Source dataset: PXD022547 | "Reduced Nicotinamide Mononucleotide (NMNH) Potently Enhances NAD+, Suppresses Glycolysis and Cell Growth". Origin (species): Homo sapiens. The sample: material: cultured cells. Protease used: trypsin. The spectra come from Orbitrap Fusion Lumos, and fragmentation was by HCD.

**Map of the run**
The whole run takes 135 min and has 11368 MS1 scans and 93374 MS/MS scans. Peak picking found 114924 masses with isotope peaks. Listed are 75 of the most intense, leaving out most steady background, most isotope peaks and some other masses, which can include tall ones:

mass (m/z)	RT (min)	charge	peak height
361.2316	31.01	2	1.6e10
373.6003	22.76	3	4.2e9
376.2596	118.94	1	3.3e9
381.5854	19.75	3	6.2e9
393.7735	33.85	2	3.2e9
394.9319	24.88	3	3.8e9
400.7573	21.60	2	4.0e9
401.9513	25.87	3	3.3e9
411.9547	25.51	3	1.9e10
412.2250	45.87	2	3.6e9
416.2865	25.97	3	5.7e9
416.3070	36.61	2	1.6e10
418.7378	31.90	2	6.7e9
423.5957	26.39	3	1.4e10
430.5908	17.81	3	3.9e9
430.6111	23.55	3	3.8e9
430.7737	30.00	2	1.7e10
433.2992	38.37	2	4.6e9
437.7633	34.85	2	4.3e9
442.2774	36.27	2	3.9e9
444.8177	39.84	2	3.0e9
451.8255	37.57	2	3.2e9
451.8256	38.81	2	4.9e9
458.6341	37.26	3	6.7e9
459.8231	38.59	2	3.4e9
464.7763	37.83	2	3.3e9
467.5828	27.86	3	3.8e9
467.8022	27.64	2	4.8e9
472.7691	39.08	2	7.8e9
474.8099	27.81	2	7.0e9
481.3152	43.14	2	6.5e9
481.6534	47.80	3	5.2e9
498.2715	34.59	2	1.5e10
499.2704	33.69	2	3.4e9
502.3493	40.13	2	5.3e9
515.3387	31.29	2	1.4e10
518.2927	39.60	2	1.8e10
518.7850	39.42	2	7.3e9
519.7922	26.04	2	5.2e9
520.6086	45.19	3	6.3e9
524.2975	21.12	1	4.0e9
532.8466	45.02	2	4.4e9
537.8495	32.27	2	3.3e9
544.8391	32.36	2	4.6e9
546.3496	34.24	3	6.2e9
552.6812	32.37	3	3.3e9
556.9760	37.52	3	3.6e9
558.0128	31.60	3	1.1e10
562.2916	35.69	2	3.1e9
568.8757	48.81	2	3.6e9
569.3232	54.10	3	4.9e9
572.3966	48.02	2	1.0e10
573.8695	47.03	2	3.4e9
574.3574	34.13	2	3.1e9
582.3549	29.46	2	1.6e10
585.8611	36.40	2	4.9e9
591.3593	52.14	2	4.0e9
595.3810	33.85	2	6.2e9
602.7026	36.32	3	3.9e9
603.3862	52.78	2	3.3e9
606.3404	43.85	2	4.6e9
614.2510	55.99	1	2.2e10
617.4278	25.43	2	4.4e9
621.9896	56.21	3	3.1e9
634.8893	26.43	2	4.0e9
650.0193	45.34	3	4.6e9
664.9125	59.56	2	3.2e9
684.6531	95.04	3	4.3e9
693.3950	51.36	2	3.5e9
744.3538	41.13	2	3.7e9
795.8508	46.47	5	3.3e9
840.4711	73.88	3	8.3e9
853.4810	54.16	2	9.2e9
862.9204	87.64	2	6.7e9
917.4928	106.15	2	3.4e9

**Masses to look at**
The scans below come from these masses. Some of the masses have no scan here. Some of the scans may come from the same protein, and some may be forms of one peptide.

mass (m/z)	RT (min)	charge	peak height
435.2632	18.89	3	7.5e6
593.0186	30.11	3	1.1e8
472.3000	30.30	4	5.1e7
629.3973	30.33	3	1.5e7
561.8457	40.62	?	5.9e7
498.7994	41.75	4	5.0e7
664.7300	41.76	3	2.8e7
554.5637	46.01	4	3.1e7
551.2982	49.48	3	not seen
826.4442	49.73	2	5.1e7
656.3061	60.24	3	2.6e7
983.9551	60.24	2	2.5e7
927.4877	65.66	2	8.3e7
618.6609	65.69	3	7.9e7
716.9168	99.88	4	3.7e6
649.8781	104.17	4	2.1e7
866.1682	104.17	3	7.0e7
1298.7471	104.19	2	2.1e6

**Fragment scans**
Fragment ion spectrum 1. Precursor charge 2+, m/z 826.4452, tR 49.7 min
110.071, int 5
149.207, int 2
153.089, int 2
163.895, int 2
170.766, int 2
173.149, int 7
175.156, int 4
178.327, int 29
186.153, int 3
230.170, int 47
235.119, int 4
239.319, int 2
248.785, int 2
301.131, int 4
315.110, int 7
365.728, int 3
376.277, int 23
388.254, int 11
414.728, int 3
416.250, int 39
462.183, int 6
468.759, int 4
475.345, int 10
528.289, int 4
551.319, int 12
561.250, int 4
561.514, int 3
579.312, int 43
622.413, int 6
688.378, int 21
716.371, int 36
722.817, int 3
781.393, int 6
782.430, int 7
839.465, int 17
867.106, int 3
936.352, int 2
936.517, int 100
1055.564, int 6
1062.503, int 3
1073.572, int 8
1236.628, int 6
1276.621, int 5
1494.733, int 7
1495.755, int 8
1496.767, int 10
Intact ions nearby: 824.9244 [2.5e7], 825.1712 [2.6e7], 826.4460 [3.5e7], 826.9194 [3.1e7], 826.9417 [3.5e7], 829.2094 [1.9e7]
Top candidate: [+229.1629]-WYHPGC[+57.0215]FVK[+229.1629]
Conf.: 0.99
Could also be: none in contention
Source protein: Poly [ADP-ribose] polymerase 1 (PARP1, P09874)
Assigned peaks: y1 at 376.277, y2 at 475.345, y3 at 622.413, y5 at 839.465, y6 at 936.517, y6 2+ at 468.759, y7 at 1073.572, y8 at 1236.628, b1 at 416.250, b2 at 579.312, b3 at 716.371, b8 at 1276.621, a1 at 388.254, a2 at 551.319, a3 at 688.378, HP internal at 235.119, YH internal at 301.131, PGC[+57.0215] internal at 315.110, PGC[+57.0215]F internal at 462.183, PGC[+57.0215]FV internal at 561.250, immonium H at 110.071, tag ion at 230.170

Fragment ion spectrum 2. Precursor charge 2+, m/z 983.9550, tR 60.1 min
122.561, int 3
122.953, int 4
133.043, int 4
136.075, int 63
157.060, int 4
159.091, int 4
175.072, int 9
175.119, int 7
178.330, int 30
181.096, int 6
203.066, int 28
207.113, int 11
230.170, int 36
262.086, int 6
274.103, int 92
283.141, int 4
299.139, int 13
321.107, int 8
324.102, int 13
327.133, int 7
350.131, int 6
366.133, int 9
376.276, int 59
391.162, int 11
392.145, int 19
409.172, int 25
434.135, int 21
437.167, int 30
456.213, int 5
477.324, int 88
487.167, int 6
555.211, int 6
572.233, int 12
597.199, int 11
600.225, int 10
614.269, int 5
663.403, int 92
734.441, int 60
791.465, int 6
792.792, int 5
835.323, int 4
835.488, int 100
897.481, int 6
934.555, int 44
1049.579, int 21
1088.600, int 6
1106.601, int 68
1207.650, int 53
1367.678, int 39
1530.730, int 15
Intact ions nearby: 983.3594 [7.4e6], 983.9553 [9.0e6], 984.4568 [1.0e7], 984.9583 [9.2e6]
Top candidate: SDAYYC[+57.0215]TGDVTAWTK[+229.1629]
Conf.: 0.99
Could also be: none in contention
Source protein: Poly [ADP-ribose] polymerase 1 (PARP1, P09874)
Assigned peaks: y1 at 376.276, y2 at 477.324, y3 at 663.403, y4 at 734.441, y5 at 835.488, y6 at 934.555, y7 at 1049.579, y8 at 1106.601, y9 at 1207.650, y10 at 1367.678, y11 at 1530.730, b2 at 203.066, b3 at 274.103, b4 at 437.167, b5 at 600.225, y8-H2O at 1088.600, a2 at 175.072, a4 at 409.172, a5 at 572.233, C[+57.0215]T internal at 262.086, YY-CO internal at 299.139, YC[+57.0215] internal at 324.102, YY internal at 327.133, C[+57.0215]TGD internal at 434.135, YYC[+57.0215] internal at 487.167, immonium C(cam) at 133.043, immonium Y at 136.075, immonium W at 159.091, tag ion at 230.170

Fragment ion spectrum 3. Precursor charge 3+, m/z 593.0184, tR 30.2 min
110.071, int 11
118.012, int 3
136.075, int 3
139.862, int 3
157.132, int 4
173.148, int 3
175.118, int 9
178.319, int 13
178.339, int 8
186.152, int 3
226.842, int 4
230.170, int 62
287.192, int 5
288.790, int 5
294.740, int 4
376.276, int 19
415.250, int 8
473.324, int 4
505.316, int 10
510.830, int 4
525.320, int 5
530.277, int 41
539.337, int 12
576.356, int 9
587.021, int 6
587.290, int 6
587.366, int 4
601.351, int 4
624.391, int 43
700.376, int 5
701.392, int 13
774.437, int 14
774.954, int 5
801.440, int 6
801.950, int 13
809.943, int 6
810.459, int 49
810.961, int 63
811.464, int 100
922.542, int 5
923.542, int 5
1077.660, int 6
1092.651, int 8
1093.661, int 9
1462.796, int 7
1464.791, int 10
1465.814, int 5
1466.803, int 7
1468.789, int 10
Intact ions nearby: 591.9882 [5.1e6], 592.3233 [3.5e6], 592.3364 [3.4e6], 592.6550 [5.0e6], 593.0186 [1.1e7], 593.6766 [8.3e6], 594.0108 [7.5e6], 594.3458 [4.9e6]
Top candidate: [+229.1629]-GQDGIGSK[+229.1629]AEK[+229.1629]
Conf.: 0.99
Could also be: none in contention
Source protein: Poly [ADP-ribose] polymerase 1 (PARP1, P09874)
Assigned peaks: y1 at 376.276, y2 at 505.316, y3 at 576.356, y5 2+ at 510.830, y6 at 1077.660, y6 2+ at 539.337, y8 2+ at 624.391, b1 at 287.192, b2 at 415.250, b3 at 530.277, b5 at 700.376, b8 2+ at 601.351, b10 2+ at 701.392, y7-NH3 2+ at 587.366, precursor-H2O 3+ at 587.021, tag ion at 230.170

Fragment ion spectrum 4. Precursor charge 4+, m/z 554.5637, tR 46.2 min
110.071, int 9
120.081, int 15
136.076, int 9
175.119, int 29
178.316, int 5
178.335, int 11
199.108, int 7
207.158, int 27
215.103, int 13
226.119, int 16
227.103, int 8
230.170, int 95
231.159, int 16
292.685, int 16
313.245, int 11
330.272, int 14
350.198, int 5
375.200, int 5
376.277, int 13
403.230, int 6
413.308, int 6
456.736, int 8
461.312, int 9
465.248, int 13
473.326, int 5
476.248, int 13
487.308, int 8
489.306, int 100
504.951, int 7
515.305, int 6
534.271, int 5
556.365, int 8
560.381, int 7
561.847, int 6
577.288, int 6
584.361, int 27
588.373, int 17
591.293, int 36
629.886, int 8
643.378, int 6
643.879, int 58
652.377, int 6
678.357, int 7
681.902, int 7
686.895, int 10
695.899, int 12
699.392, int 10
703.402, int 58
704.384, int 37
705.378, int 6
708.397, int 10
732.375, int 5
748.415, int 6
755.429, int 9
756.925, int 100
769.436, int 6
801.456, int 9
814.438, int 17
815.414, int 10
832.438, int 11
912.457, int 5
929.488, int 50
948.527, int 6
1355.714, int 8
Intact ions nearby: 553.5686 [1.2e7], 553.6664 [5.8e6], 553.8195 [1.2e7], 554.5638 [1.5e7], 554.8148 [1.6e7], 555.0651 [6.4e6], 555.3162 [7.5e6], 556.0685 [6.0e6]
Top candidate: K[+229.1629]MVDPEK[+229.1629]PQLGMIDR
Conf.: 0.99
Could also be: none in contention
Source protein: Poly [ADP-ribose] polymerase 1 (PARP1, P09874)
Assigned peaks: y1 at 175.119, y3 at 403.230, y4 at 534.271, y5 at 591.293, y6 at 704.384, y7 at 832.438, y10 2+ at 708.397, y11 2+ at 756.925, y11 3+ at 504.951, y12 2+ at 814.438, b2 at 489.306, b3 at 588.373, b4 at 703.402, b6 2+ at 465.248, b7 2+ at 643.879, y7-NH3 at 815.414, y10-H2O 2+ at 699.392, y11-NH3 2+ at 748.415, b6-NH3 2+ at 456.736, a1 at 330.272, a2 at 461.312, a3 at 560.381, PE-CO internal at 199.108, VD internal at 215.103, PQ internal at 226.119, PE internal at 227.103, EK[+229.1629] internal at 487.308, PEK[+229.1629] internal at 584.361, tag ion at 230.170

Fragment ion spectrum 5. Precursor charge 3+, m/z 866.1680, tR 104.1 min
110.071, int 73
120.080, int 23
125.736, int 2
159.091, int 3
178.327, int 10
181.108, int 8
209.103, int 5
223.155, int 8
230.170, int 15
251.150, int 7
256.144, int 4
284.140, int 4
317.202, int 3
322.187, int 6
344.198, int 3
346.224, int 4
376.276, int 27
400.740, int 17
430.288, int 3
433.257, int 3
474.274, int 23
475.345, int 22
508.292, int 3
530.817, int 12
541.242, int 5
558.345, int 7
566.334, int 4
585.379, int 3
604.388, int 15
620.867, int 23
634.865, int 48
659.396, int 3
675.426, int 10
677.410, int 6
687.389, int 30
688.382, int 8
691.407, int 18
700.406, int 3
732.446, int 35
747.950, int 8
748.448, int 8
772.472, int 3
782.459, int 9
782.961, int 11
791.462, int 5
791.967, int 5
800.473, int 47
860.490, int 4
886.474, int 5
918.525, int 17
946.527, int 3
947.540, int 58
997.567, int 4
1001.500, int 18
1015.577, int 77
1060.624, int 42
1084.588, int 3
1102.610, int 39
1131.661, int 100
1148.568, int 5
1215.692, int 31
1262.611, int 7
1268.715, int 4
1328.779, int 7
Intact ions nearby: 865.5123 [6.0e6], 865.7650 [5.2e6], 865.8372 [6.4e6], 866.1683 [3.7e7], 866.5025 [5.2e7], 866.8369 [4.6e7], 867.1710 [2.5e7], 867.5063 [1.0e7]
Top candidate: [+229.1629]-SLQELFLAHILSPWGAEVK[+229.1629]
Conf.: 0.99
Could also be: none in contention
Source protein: Poly [ADP-ribose] polymerase 1 (PARP1, P09874)
Assigned peaks: y1 at 376.276, y2 at 475.345, y3 at 604.388, y4 at 675.426, y5 at 732.446, y6 at 918.525, y7 at 1015.577, y7 2+ at 508.292, y8 at 1102.610, y9 at 1215.692, y10 at 1328.779, b1 at 317.202, b2 at 430.288, b3 at 558.345, b4 at 687.389, b5 at 800.473, b6 at 947.540, b7 at 1060.624, b8 at 1131.661, b9 at 1268.715, b9 2+ at 634.865, b10 2+ at 691.407, b11 2+ at 747.950, b12 2+ at 791.462, y7-H2O at 997.567, b5-H2O at 782.459, a4 at 659.396, a5 at 772.472, precursor-NH3 3+ at 860.490, AH-CO internal at 181.108, AH internal at 209.103, HI-CO internal at 223.155, HI internal at 251.150, PW-CO internal at 256.144, PW internal at 284.140, LAH internal at 322.187, PWGAE internal at 541.242, immonium H at 110.071, immonium F at 120.080, immonium W at 159.091, tag ion at 230.170, b11 2+ iso1 at 748.448, b12 2+ iso1 at 791.967

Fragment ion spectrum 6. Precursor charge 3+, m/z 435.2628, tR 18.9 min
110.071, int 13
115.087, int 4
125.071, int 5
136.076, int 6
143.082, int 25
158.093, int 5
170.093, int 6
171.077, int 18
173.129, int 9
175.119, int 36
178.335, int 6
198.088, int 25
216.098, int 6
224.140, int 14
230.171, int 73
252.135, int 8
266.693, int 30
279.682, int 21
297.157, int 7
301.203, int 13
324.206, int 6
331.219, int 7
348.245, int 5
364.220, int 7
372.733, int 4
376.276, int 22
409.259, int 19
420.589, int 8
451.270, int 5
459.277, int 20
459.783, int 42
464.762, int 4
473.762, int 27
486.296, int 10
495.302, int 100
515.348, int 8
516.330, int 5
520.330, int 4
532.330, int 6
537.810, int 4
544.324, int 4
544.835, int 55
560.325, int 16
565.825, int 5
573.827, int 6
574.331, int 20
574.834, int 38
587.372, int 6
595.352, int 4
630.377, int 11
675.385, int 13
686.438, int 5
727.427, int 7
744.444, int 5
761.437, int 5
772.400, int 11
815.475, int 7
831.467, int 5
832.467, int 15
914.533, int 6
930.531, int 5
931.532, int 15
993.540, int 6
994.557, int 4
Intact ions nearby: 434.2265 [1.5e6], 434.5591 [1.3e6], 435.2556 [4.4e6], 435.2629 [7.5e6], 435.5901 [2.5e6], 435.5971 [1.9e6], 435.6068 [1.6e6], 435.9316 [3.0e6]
Top candidate: [+229.1629]-TQTPN[+0.9840]RK[+229.1629]
Conf.: 0.99
Could also be: none in contention
Source protein: Poly [ADP-ribose] polymerase 1 (PARP1, P09874)
Assigned peaks: y1 at 376.276, y2 2+ at 266.693, y3 2+ at 324.206, y4 2+ at 372.733, b1 at 331.219, b2 at 459.277, b3 at 560.325, b5 at 772.400, y2-NH3 at 515.348, y3-NH3 at 630.377, y4-NH3 at 727.427, y4-NH3 2+ at 364.220, a3 at 532.330, tag ion at 230.171

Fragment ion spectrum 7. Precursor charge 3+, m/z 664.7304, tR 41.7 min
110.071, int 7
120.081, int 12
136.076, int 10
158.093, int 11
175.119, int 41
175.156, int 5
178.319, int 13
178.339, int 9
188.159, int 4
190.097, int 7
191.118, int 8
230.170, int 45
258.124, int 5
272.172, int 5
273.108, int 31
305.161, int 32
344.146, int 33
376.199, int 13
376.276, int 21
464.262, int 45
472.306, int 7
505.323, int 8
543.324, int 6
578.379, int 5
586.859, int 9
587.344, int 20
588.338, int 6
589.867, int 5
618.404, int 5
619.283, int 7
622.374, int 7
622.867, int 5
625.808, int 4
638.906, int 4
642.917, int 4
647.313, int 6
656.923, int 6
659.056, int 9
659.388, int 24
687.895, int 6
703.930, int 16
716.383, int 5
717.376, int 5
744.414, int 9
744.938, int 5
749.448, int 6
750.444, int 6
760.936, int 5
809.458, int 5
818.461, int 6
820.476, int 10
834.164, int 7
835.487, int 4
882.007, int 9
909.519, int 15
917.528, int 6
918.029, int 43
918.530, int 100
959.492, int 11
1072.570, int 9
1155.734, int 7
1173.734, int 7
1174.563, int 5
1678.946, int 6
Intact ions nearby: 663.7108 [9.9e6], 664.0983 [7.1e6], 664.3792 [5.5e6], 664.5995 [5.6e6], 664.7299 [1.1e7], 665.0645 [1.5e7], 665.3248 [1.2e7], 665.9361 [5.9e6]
Top candidate: NK[+229.1629]DEVK[+229.1629]AMIEK[+229.1629]
Conf.: 0.99
Could also be: none in contention
Source protein: Poly [ADP-ribose] polymerase 1 (PARP1, P09874)
Assigned peaks: y1 at 376.276, y2 at 505.323, y3 at 618.404, y4 at 749.448, y5 at 820.476, y7 2+ at 638.906, y9 2+ at 760.936, b2 at 472.306, b3 at 587.344, b4 at 716.383, b6 2+ at 586.859, b7 2+ at 622.374, b8 2+ at 687.895, precursor-NH3 3+ at 659.056, tag ion at 230.170

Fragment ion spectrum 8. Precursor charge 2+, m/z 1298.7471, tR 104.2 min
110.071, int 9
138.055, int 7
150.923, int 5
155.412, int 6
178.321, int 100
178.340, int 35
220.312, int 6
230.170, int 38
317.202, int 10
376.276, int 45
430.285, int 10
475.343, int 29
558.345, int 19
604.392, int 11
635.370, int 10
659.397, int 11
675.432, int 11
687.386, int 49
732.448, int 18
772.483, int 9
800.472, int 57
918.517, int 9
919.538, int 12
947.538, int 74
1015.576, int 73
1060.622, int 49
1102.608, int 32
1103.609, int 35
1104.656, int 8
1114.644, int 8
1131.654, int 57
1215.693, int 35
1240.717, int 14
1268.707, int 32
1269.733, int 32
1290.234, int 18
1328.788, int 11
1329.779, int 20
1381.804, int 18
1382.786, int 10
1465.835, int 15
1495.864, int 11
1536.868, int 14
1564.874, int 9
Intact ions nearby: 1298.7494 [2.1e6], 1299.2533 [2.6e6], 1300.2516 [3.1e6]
The same neutral mass as scan 5, in a different charge state and at about the same time. The peaks in common include that scan's y2, y3, y5, y6, y7, y8, y9 and y10.
Top candidate: [+229.1629]-SLQELFLAHILSPWGAEVK[+229.1629]
Conf.: 0.99
Could also be: none in contention
Source protein: Poly [ADP-ribose] polymerase 1 (PARP1, P09874)
Assigned peaks: y1 at 376.276, y2 at 475.343, y3 at 604.392, y5 at 732.448, y6 at 918.517, y7 at 1015.576, y8 at 1102.608, y9 at 1215.693, y10 at 1328.788, y11 at 1465.835, y12 at 1536.868, b1 at 317.202, b2 at 430.285, b3 at 558.345, b4 at 687.386, b5 at 800.472, b6 at 947.538, b7 at 1060.622, b8 at 1131.654, b10 at 1381.804, a4 at 659.397, a6 at 919.538, precursor-NH3 2+ at 1290.234, immonium H at 110.071, tag ion at 230.170, y8 iso1 at 1103.609

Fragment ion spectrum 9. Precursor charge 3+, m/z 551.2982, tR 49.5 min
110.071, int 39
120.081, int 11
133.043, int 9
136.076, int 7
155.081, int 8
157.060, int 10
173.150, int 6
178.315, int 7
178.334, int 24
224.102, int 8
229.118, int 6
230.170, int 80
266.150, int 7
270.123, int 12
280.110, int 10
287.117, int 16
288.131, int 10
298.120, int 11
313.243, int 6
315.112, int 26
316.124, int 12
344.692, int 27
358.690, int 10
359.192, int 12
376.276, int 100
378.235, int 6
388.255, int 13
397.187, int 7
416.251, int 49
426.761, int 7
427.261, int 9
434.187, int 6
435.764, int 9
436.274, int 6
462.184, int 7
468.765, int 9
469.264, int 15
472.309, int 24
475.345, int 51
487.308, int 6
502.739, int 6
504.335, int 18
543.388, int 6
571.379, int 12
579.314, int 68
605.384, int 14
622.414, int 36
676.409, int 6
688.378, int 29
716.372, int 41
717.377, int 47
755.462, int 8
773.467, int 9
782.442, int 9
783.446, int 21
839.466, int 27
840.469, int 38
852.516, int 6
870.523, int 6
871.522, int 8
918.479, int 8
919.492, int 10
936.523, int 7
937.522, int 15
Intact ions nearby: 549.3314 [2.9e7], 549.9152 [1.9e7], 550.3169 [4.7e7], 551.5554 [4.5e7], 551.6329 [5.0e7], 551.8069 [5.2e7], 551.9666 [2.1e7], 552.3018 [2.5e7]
The same neutral mass as scan 1, at another charge and at about the same time. Shared peaks include scan 1's b2, b3, y1, y2, y3, y5, y6 and y6 2+.
Top candidate: [+229.1629]-WYHPGC[+57.0215]FVK[+229.1629]
Conf.: 0.99
Could also be: none in contention
Source protein: Poly [ADP-ribose] polymerase 1 (PARP1, P09874)
Assigned peaks: y1 at 376.276, y2 at 475.345, y3 at 622.414, y4 at 782.442, y5 at 839.466, y6 at 936.523, y6 2+ at 468.765, b1 at 416.251, b2 at 579.314, b3 at 716.372, b3 2+ at 358.690, y3-NH3 at 605.384, y6-NH3 at 919.492, a1 at 388.255, a3 at 688.378, PG internal at 155.081, PGC[+57.0215] internal at 315.112, PGC[+57.0215]F internal at 462.184, immonium H at 110.071, immonium F at 120.081, immonium C(cam) at 133.043, immonium Y at 136.076, tag ion at 230.170

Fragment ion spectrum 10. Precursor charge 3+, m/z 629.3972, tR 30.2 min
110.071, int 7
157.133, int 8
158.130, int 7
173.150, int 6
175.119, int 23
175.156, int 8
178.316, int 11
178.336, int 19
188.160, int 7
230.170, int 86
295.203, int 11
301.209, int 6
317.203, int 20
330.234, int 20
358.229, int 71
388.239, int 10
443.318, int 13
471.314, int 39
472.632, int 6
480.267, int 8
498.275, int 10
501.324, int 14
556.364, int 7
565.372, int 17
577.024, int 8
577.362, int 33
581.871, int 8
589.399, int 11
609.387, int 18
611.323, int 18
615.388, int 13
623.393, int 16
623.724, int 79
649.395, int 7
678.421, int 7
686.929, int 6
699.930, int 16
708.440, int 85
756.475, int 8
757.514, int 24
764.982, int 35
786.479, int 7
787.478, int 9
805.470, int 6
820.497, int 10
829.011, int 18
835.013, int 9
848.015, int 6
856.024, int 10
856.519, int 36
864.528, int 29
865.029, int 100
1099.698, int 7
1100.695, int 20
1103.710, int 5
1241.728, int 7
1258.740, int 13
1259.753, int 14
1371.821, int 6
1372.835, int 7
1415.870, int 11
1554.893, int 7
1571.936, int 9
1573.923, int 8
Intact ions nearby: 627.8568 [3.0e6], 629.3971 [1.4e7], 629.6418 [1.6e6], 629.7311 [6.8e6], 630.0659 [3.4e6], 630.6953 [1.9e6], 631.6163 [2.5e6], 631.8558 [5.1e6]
Top candidate: [+229.1629]-QLPGVK[+229.1629]SEGK[+229.1629]R
Conf.: 0.99
Could also be: none in contention
Source protein: Poly [ADP-ribose] polymerase 1 (PARP1, P09874)
Assigned peaks: y1 at 175.119, y3 at 589.399, y3 2+ at 295.203, y5 at 805.470, y6 2+ at 581.871, y9 at 1415.870, y9 2+ at 708.440, y9 3+ at 472.632, y10 2+ at 764.982, b1 at 358.229, b2 at 471.314, b8 2+ at 649.395, y9-NH3 2+ at 699.930, y10-NH3 2+ at 756.475, b10-NH3 2+ at 848.015, a1 at 330.234, a2 at 443.318, precursor-H2O 3+ at 623.393, precursor-NH3 3+ at 623.724, tag ion at 230.170

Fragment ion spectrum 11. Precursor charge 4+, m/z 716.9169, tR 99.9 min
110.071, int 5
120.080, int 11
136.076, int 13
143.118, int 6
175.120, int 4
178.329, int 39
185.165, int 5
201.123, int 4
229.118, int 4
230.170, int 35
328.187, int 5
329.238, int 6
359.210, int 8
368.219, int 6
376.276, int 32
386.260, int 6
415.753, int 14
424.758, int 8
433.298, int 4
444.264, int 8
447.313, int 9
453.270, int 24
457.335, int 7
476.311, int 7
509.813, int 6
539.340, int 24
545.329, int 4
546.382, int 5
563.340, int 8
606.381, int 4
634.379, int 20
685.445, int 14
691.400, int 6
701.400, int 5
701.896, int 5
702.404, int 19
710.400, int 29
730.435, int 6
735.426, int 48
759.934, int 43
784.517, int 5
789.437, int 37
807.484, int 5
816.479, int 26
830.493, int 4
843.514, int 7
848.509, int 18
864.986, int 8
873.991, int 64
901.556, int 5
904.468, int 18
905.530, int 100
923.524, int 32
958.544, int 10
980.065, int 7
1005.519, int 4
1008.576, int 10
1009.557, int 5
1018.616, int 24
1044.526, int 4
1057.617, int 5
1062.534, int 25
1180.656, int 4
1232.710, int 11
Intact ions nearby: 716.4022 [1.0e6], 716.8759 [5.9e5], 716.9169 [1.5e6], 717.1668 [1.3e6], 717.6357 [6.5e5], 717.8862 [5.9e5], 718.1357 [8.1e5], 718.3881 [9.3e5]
Top candidate: [+229.1629]-VFSATLGLVDIVK[+229.1629]GTN[+0.9840]SYYK[+229.1629] with an M+1 precursor
Conf.: 0.90
Could also be: none in contention
Source protein: Poly [ADP-ribose] polymerase 1 (PARP1, P09874)
Assigned peaks: y1 at 376.276, y2 at 539.340, y3 at 702.404, y4 at 789.437, y5 at 904.468, y6 at 1005.519, y7 at 1062.534, y8 2+ at 710.400, y9 2+ at 759.934, y10 2+ at 816.479, y11 2+ at 873.991, y12 2+ at 923.524, y13 2+ at 980.065, y14 2+ at 1008.576, b1 at 329.238, b2 at 476.311, b3 at 563.340, b4 at 634.379, b5 at 735.426, b6 at 848.509, b7 at 905.530, b8 at 1018.616, b10 at 1232.710, b13 2+ at 901.556, y7-H2O at 1044.526, y8-H2O 2+ at 701.400, y11-H2O 2+ at 864.986, b3-H2O at 545.329, b6-H2O at 830.493, a4 at 606.381, DI-CO internal at 201.123, DI internal at 229.118, LVD internal at 328.187, VK[+229.1629] internal at 457.335, DIVK[+229.1629] internal at 685.445, immonium F at 120.080, immonium Y at 136.076, tag ion at 230.170, y8-H2O 2+ iso1 at 701.896

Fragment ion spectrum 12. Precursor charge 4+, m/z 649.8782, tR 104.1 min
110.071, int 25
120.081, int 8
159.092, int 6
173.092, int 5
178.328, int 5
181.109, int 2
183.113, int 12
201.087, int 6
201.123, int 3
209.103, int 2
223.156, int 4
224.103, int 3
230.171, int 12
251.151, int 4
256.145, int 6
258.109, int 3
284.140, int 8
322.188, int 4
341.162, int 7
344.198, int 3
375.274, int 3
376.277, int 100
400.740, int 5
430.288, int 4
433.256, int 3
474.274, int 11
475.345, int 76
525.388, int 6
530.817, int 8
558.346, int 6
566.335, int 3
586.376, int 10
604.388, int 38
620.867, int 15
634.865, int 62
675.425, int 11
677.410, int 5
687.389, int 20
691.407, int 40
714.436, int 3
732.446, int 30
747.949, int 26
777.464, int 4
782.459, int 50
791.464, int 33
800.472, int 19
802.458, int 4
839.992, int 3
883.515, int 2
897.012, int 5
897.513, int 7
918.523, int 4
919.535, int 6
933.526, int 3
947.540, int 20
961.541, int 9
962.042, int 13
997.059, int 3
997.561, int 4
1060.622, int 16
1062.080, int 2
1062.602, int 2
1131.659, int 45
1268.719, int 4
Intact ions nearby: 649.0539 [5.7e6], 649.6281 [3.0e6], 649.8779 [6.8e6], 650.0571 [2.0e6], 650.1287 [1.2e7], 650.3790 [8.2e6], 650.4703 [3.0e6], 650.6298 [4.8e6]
Same neutral mass as scan 5, at another charge and at about the same time. Recurring here: scan 5's b11 2+, b12 2+, y1, y2, y3, y4, y5 and y6.
Top candidate: [+229.1629]-SLQELFLAHILSPWGAEVK[+229.1629]
Conf.: 0.99
Could also be: none in contention
Source protein: Poly [ADP-ribose] polymerase 1 (PARP1, P09874)
Assigned peaks: y1 at 376.277, y2 at 475.345, y3 at 604.388, y4 at 675.425, y5 at 732.446, y6 at 918.523, b2 at 430.288, b3 at 558.346, b4 at 687.389, b5 at 800.472, b6 at 947.540, b7 at 1060.622, b8 at 1131.659, b9 at 1268.719, b9 2+ at 634.865, b10 2+ at 691.407, b11 2+ at 747.949, b12 2+ at 791.464, b13 2+ at 839.992, b15 2+ at 961.541, b16 2+ at 997.059, y3-H2O at 586.376, y5-H2O at 714.436, y7-H2O at 997.561, b5-H2O at 782.459, AE-CO internal at 173.092, AH-CO internal at 181.109, LS-H2O internal at 183.113, AE internal at 201.087, LS internal at 201.123, AH internal at 209.103, HI-CO internal at 223.156, HI internal at 251.151, PW-CO internal at 256.145, QE internal at 258.109, PW internal at 284.140, LAH internal at 322.188, PWG internal at 341.162, immonium H at 110.071, immonium F at 120.081, immonium W at 159.092, tag ion at 230.171, b15 2+ iso1 at 962.042

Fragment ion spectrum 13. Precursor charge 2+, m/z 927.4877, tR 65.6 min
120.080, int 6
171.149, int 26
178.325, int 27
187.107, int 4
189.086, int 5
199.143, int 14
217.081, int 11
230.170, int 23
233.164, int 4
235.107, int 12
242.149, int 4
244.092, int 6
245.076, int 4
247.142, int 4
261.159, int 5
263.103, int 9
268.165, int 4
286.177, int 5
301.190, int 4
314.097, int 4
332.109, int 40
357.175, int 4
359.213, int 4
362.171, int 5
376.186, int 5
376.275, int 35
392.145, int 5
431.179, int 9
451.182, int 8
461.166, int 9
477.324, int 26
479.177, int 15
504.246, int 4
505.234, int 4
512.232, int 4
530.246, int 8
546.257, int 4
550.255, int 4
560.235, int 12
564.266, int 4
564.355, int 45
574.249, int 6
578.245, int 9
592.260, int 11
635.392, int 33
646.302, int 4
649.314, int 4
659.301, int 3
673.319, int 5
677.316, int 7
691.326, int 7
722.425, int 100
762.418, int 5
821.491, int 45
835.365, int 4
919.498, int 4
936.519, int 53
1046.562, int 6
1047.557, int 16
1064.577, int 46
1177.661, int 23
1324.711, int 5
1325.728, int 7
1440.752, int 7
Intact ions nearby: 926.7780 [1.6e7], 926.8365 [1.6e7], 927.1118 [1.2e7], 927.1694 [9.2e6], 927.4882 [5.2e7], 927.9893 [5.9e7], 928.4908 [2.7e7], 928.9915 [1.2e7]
Top candidate: VVSEDFLQDVSASTK[+229.1629]
Conf.: 0.99
Could also be: none in contention
Source protein: Poly [ADP-ribose] polymerase 1 (PARP1, P09874)
Assigned peaks: y1 at 376.275, y2 at 477.324, y3 at 564.355, y4 at 635.392, y5 at 722.425, y6 at 821.491, y7 at 936.519, y8 at 1064.577, y9 at 1177.661, b2 at 199.143, b3 at 286.177, b5 at 530.246, b6 at 677.316, y7-NH3 at 919.498, y8-H2O at 1046.562, y8-NH3 at 1047.557, b3-H2O at 268.165, b5-H2O at 512.232, b6-H2O at 659.301, a2 at 171.149, a6 at 649.314, VS internal at 187.107, ST internal at 189.086, SE internal at 217.081, FL-CO internal at 233.164, DF-CO internal at 235.107, LQ internal at 242.149, QD internal at 244.092, ED internal at 245.076, FL internal at 261.159, DF internal at 263.103, SED-H2O internal at 314.097, SED internal at 332.109, LQD internal at 357.175, DFL internal at 376.186, EDF internal at 392.145, VSED internal at 431.179, SEDF internal at 479.177, DFLQ internal at 504.246, immonium F at 120.080, tag ion at 230.170

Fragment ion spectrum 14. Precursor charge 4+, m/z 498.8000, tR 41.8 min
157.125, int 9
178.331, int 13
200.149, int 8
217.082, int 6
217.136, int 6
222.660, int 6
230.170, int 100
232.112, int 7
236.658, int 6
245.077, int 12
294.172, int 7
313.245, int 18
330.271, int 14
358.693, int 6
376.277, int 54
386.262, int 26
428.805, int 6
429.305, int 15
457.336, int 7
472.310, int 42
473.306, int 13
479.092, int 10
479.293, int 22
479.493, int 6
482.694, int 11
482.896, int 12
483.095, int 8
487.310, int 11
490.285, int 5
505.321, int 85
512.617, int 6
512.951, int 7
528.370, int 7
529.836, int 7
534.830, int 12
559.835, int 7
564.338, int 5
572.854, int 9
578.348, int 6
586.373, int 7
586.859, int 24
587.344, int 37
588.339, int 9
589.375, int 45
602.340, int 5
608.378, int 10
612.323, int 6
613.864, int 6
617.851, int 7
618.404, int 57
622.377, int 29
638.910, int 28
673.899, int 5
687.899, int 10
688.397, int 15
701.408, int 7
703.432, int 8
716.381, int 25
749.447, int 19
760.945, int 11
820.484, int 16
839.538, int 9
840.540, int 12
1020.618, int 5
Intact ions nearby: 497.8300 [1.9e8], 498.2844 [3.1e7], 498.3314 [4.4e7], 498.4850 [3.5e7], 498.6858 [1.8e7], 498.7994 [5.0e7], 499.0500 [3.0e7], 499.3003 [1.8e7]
The same neutral mass as scan 7, in a different charge state and at about the same time. Shared peaks include that scan's b8 2+, y1, y2, y3, y4, y5, y7 2+ and y9 2+.
Top candidate: NK[+229.1629]DEVK[+229.1629]AMIEK[+229.1629]
Conf.: 0.99
Could also be: none in contention
Source protein: Poly [ADP-ribose] polymerase 1 (PARP1, P09874)
Assigned peaks: y1 at 376.277, y2 at 505.321, y3 at 618.404, y4 at 749.447, y5 at 820.484, y6 2+ at 589.375, y7 2+ at 638.910, y8 2+ at 703.432, y9 2+ at 760.945, b2 at 472.310, b2 2+ at 236.658, b3 2+ at 294.172, b4 at 716.381, b4 2+ at 358.693, b6 2+ at 586.859, b7 2+ at 622.377, b8 2+ at 687.899, y2-H2O at 487.310, b6-NH3 2+ at 578.348, b7-NH3 2+ at 613.864, DE-CO internal at 217.082, DE internal at 245.077, K[+229.1629]A internal at 429.305, VK[+229.1629] internal at 457.336, VK[+229.1629]A internal at 528.370, K[+229.1629]DE internal at 602.340, K[+229.1629]DEV internal at 701.408, tag ion at 230.170, b8 2+ iso1 at 688.397

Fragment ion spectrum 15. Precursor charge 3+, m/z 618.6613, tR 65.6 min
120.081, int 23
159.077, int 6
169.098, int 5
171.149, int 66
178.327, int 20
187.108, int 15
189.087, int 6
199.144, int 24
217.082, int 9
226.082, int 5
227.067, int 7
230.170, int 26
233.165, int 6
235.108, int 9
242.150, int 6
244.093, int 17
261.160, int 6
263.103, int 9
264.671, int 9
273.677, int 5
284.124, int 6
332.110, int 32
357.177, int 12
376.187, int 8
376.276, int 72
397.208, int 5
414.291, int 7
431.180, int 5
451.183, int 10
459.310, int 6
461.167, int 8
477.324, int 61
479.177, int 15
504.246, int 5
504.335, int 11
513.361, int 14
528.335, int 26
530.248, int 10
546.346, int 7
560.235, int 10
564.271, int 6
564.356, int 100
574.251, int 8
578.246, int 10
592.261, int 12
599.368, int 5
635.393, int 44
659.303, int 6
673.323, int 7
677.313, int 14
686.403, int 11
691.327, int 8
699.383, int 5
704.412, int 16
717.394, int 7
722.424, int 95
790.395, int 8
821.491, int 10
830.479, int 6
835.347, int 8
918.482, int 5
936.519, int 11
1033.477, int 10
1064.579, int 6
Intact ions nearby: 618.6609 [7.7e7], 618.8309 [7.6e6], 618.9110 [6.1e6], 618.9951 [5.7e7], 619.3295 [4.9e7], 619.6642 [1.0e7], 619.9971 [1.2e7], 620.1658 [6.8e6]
Same neutral mass as scan 13, in a different charge state and at about the same time. The peaks in common include scan 13's y1, y2, y3, y4, y5, y6, y7 and y8.
Top candidate: VVSEDFLQDVSASTK[+229.1629]
Conf.: 0.99
Could also be: none in contention
Source protein: Poly [ADP-ribose] polymerase 1 (PARP1, P09874)
Assigned peaks: y1 at 376.276, y2 at 477.324, y3 at 564.356, y4 at 635.393, y5 at 722.424, y6 at 821.491, y7 at 936.519, y8 at 1064.579, b2 at 199.144, b5 at 530.248, b6 at 677.313, b7 at 790.395, b9 at 1033.477, y2-H2O at 459.310, y3-H2O at 546.346, y3-H2O 2+ at 273.677, y5-H2O at 704.412, b4-H2O at 397.208, b6-H2O at 659.303, a2 at 171.149, SA internal at 159.077, VS-H2O internal at 169.098, VS internal at 187.108, ST internal at 189.087, SE internal at 217.082, FL-CO internal at 233.165, DF-CO internal at 235.108, LQ internal at 242.150, QD internal at 244.093, FL internal at 261.160, DF internal at 263.103, SED internal at 332.110, LQD internal at 357.177, DFL internal at 376.187, VSED internal at 431.180, SEDF internal at 479.177, DFLQ internal at 504.246, immonium F at 120.081, tag ion at 230.170

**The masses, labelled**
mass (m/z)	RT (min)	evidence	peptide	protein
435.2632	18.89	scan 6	[+229.1629]-TQTPN[+0.9840]RK[+229.1629]	PARP1
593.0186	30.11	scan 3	[+229.1629]-GQDGIGSK[+229.1629]AEK[+229.1629]	PARP1
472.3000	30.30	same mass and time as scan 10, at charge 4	[+229.1629]-QLPGVK[+229.1629]SEGK[+229.1629]R	PARP1
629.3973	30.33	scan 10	[+229.1629]-QLPGVK[+229.1629]SEGK[+229.1629]R	PARP1
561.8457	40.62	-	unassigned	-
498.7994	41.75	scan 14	NK[+229.1629]DEVK[+229.1629]AMIEK[+229.1629]	PARP1
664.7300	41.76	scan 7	NK[+229.1629]DEVK[+229.1629]AMIEK[+229.1629]	PARP1
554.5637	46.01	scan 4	K[+229.1629]MVDPEK[+229.1629]PQLGMIDR	PARP1
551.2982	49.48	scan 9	[+229.1629]-WYHPGC[+57.0215]FVK[+229.1629]	PARP1
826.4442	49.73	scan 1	[+229.1629]-WYHPGC[+57.0215]FVK[+229.1629]	PARP1
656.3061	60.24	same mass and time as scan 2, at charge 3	SDAYYC[+57.0215]TGDVTAWTK[+229.1629]	PARP1
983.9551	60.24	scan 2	SDAYYC[+57.0215]TGDVTAWTK[+229.1629]	PARP1
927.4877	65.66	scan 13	VVSEDFLQDVSASTK[+229.1629]	PARP1
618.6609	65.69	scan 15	VVSEDFLQDVSASTK[+229.1629]	PARP1
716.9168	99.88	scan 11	[+229.1629]-VFSATLGLVDIVK[+229.1629]GTN[+0.9840]SYYK[+229.1629] with an M+1 precursor	PARP1
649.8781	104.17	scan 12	[+229.1629]-SLQELFLAHILSPWGAEVK[+229.1629]	PARP1
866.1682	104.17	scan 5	[+229.1629]-SLQELFLAHILSPWGAEVK[+229.1629]	PARP1
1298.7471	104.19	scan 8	[+229.1629]-SLQELFLAHILSPWGAEVK[+229.1629]	PARP1

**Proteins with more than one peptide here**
- Scans 1, 2, 3, 4, 5, 6, 7, 8, 9, 10, 11, 12, 13, 14 and 15: 10 peptides of Poly [ADP-ribose] polymerase 1 (PARP1, P09874). These scans cover residues 98-108, 142-165, 198-208, 306-320, 325-331, 404-414, 453-486 and 552-571 of its 1014 residues.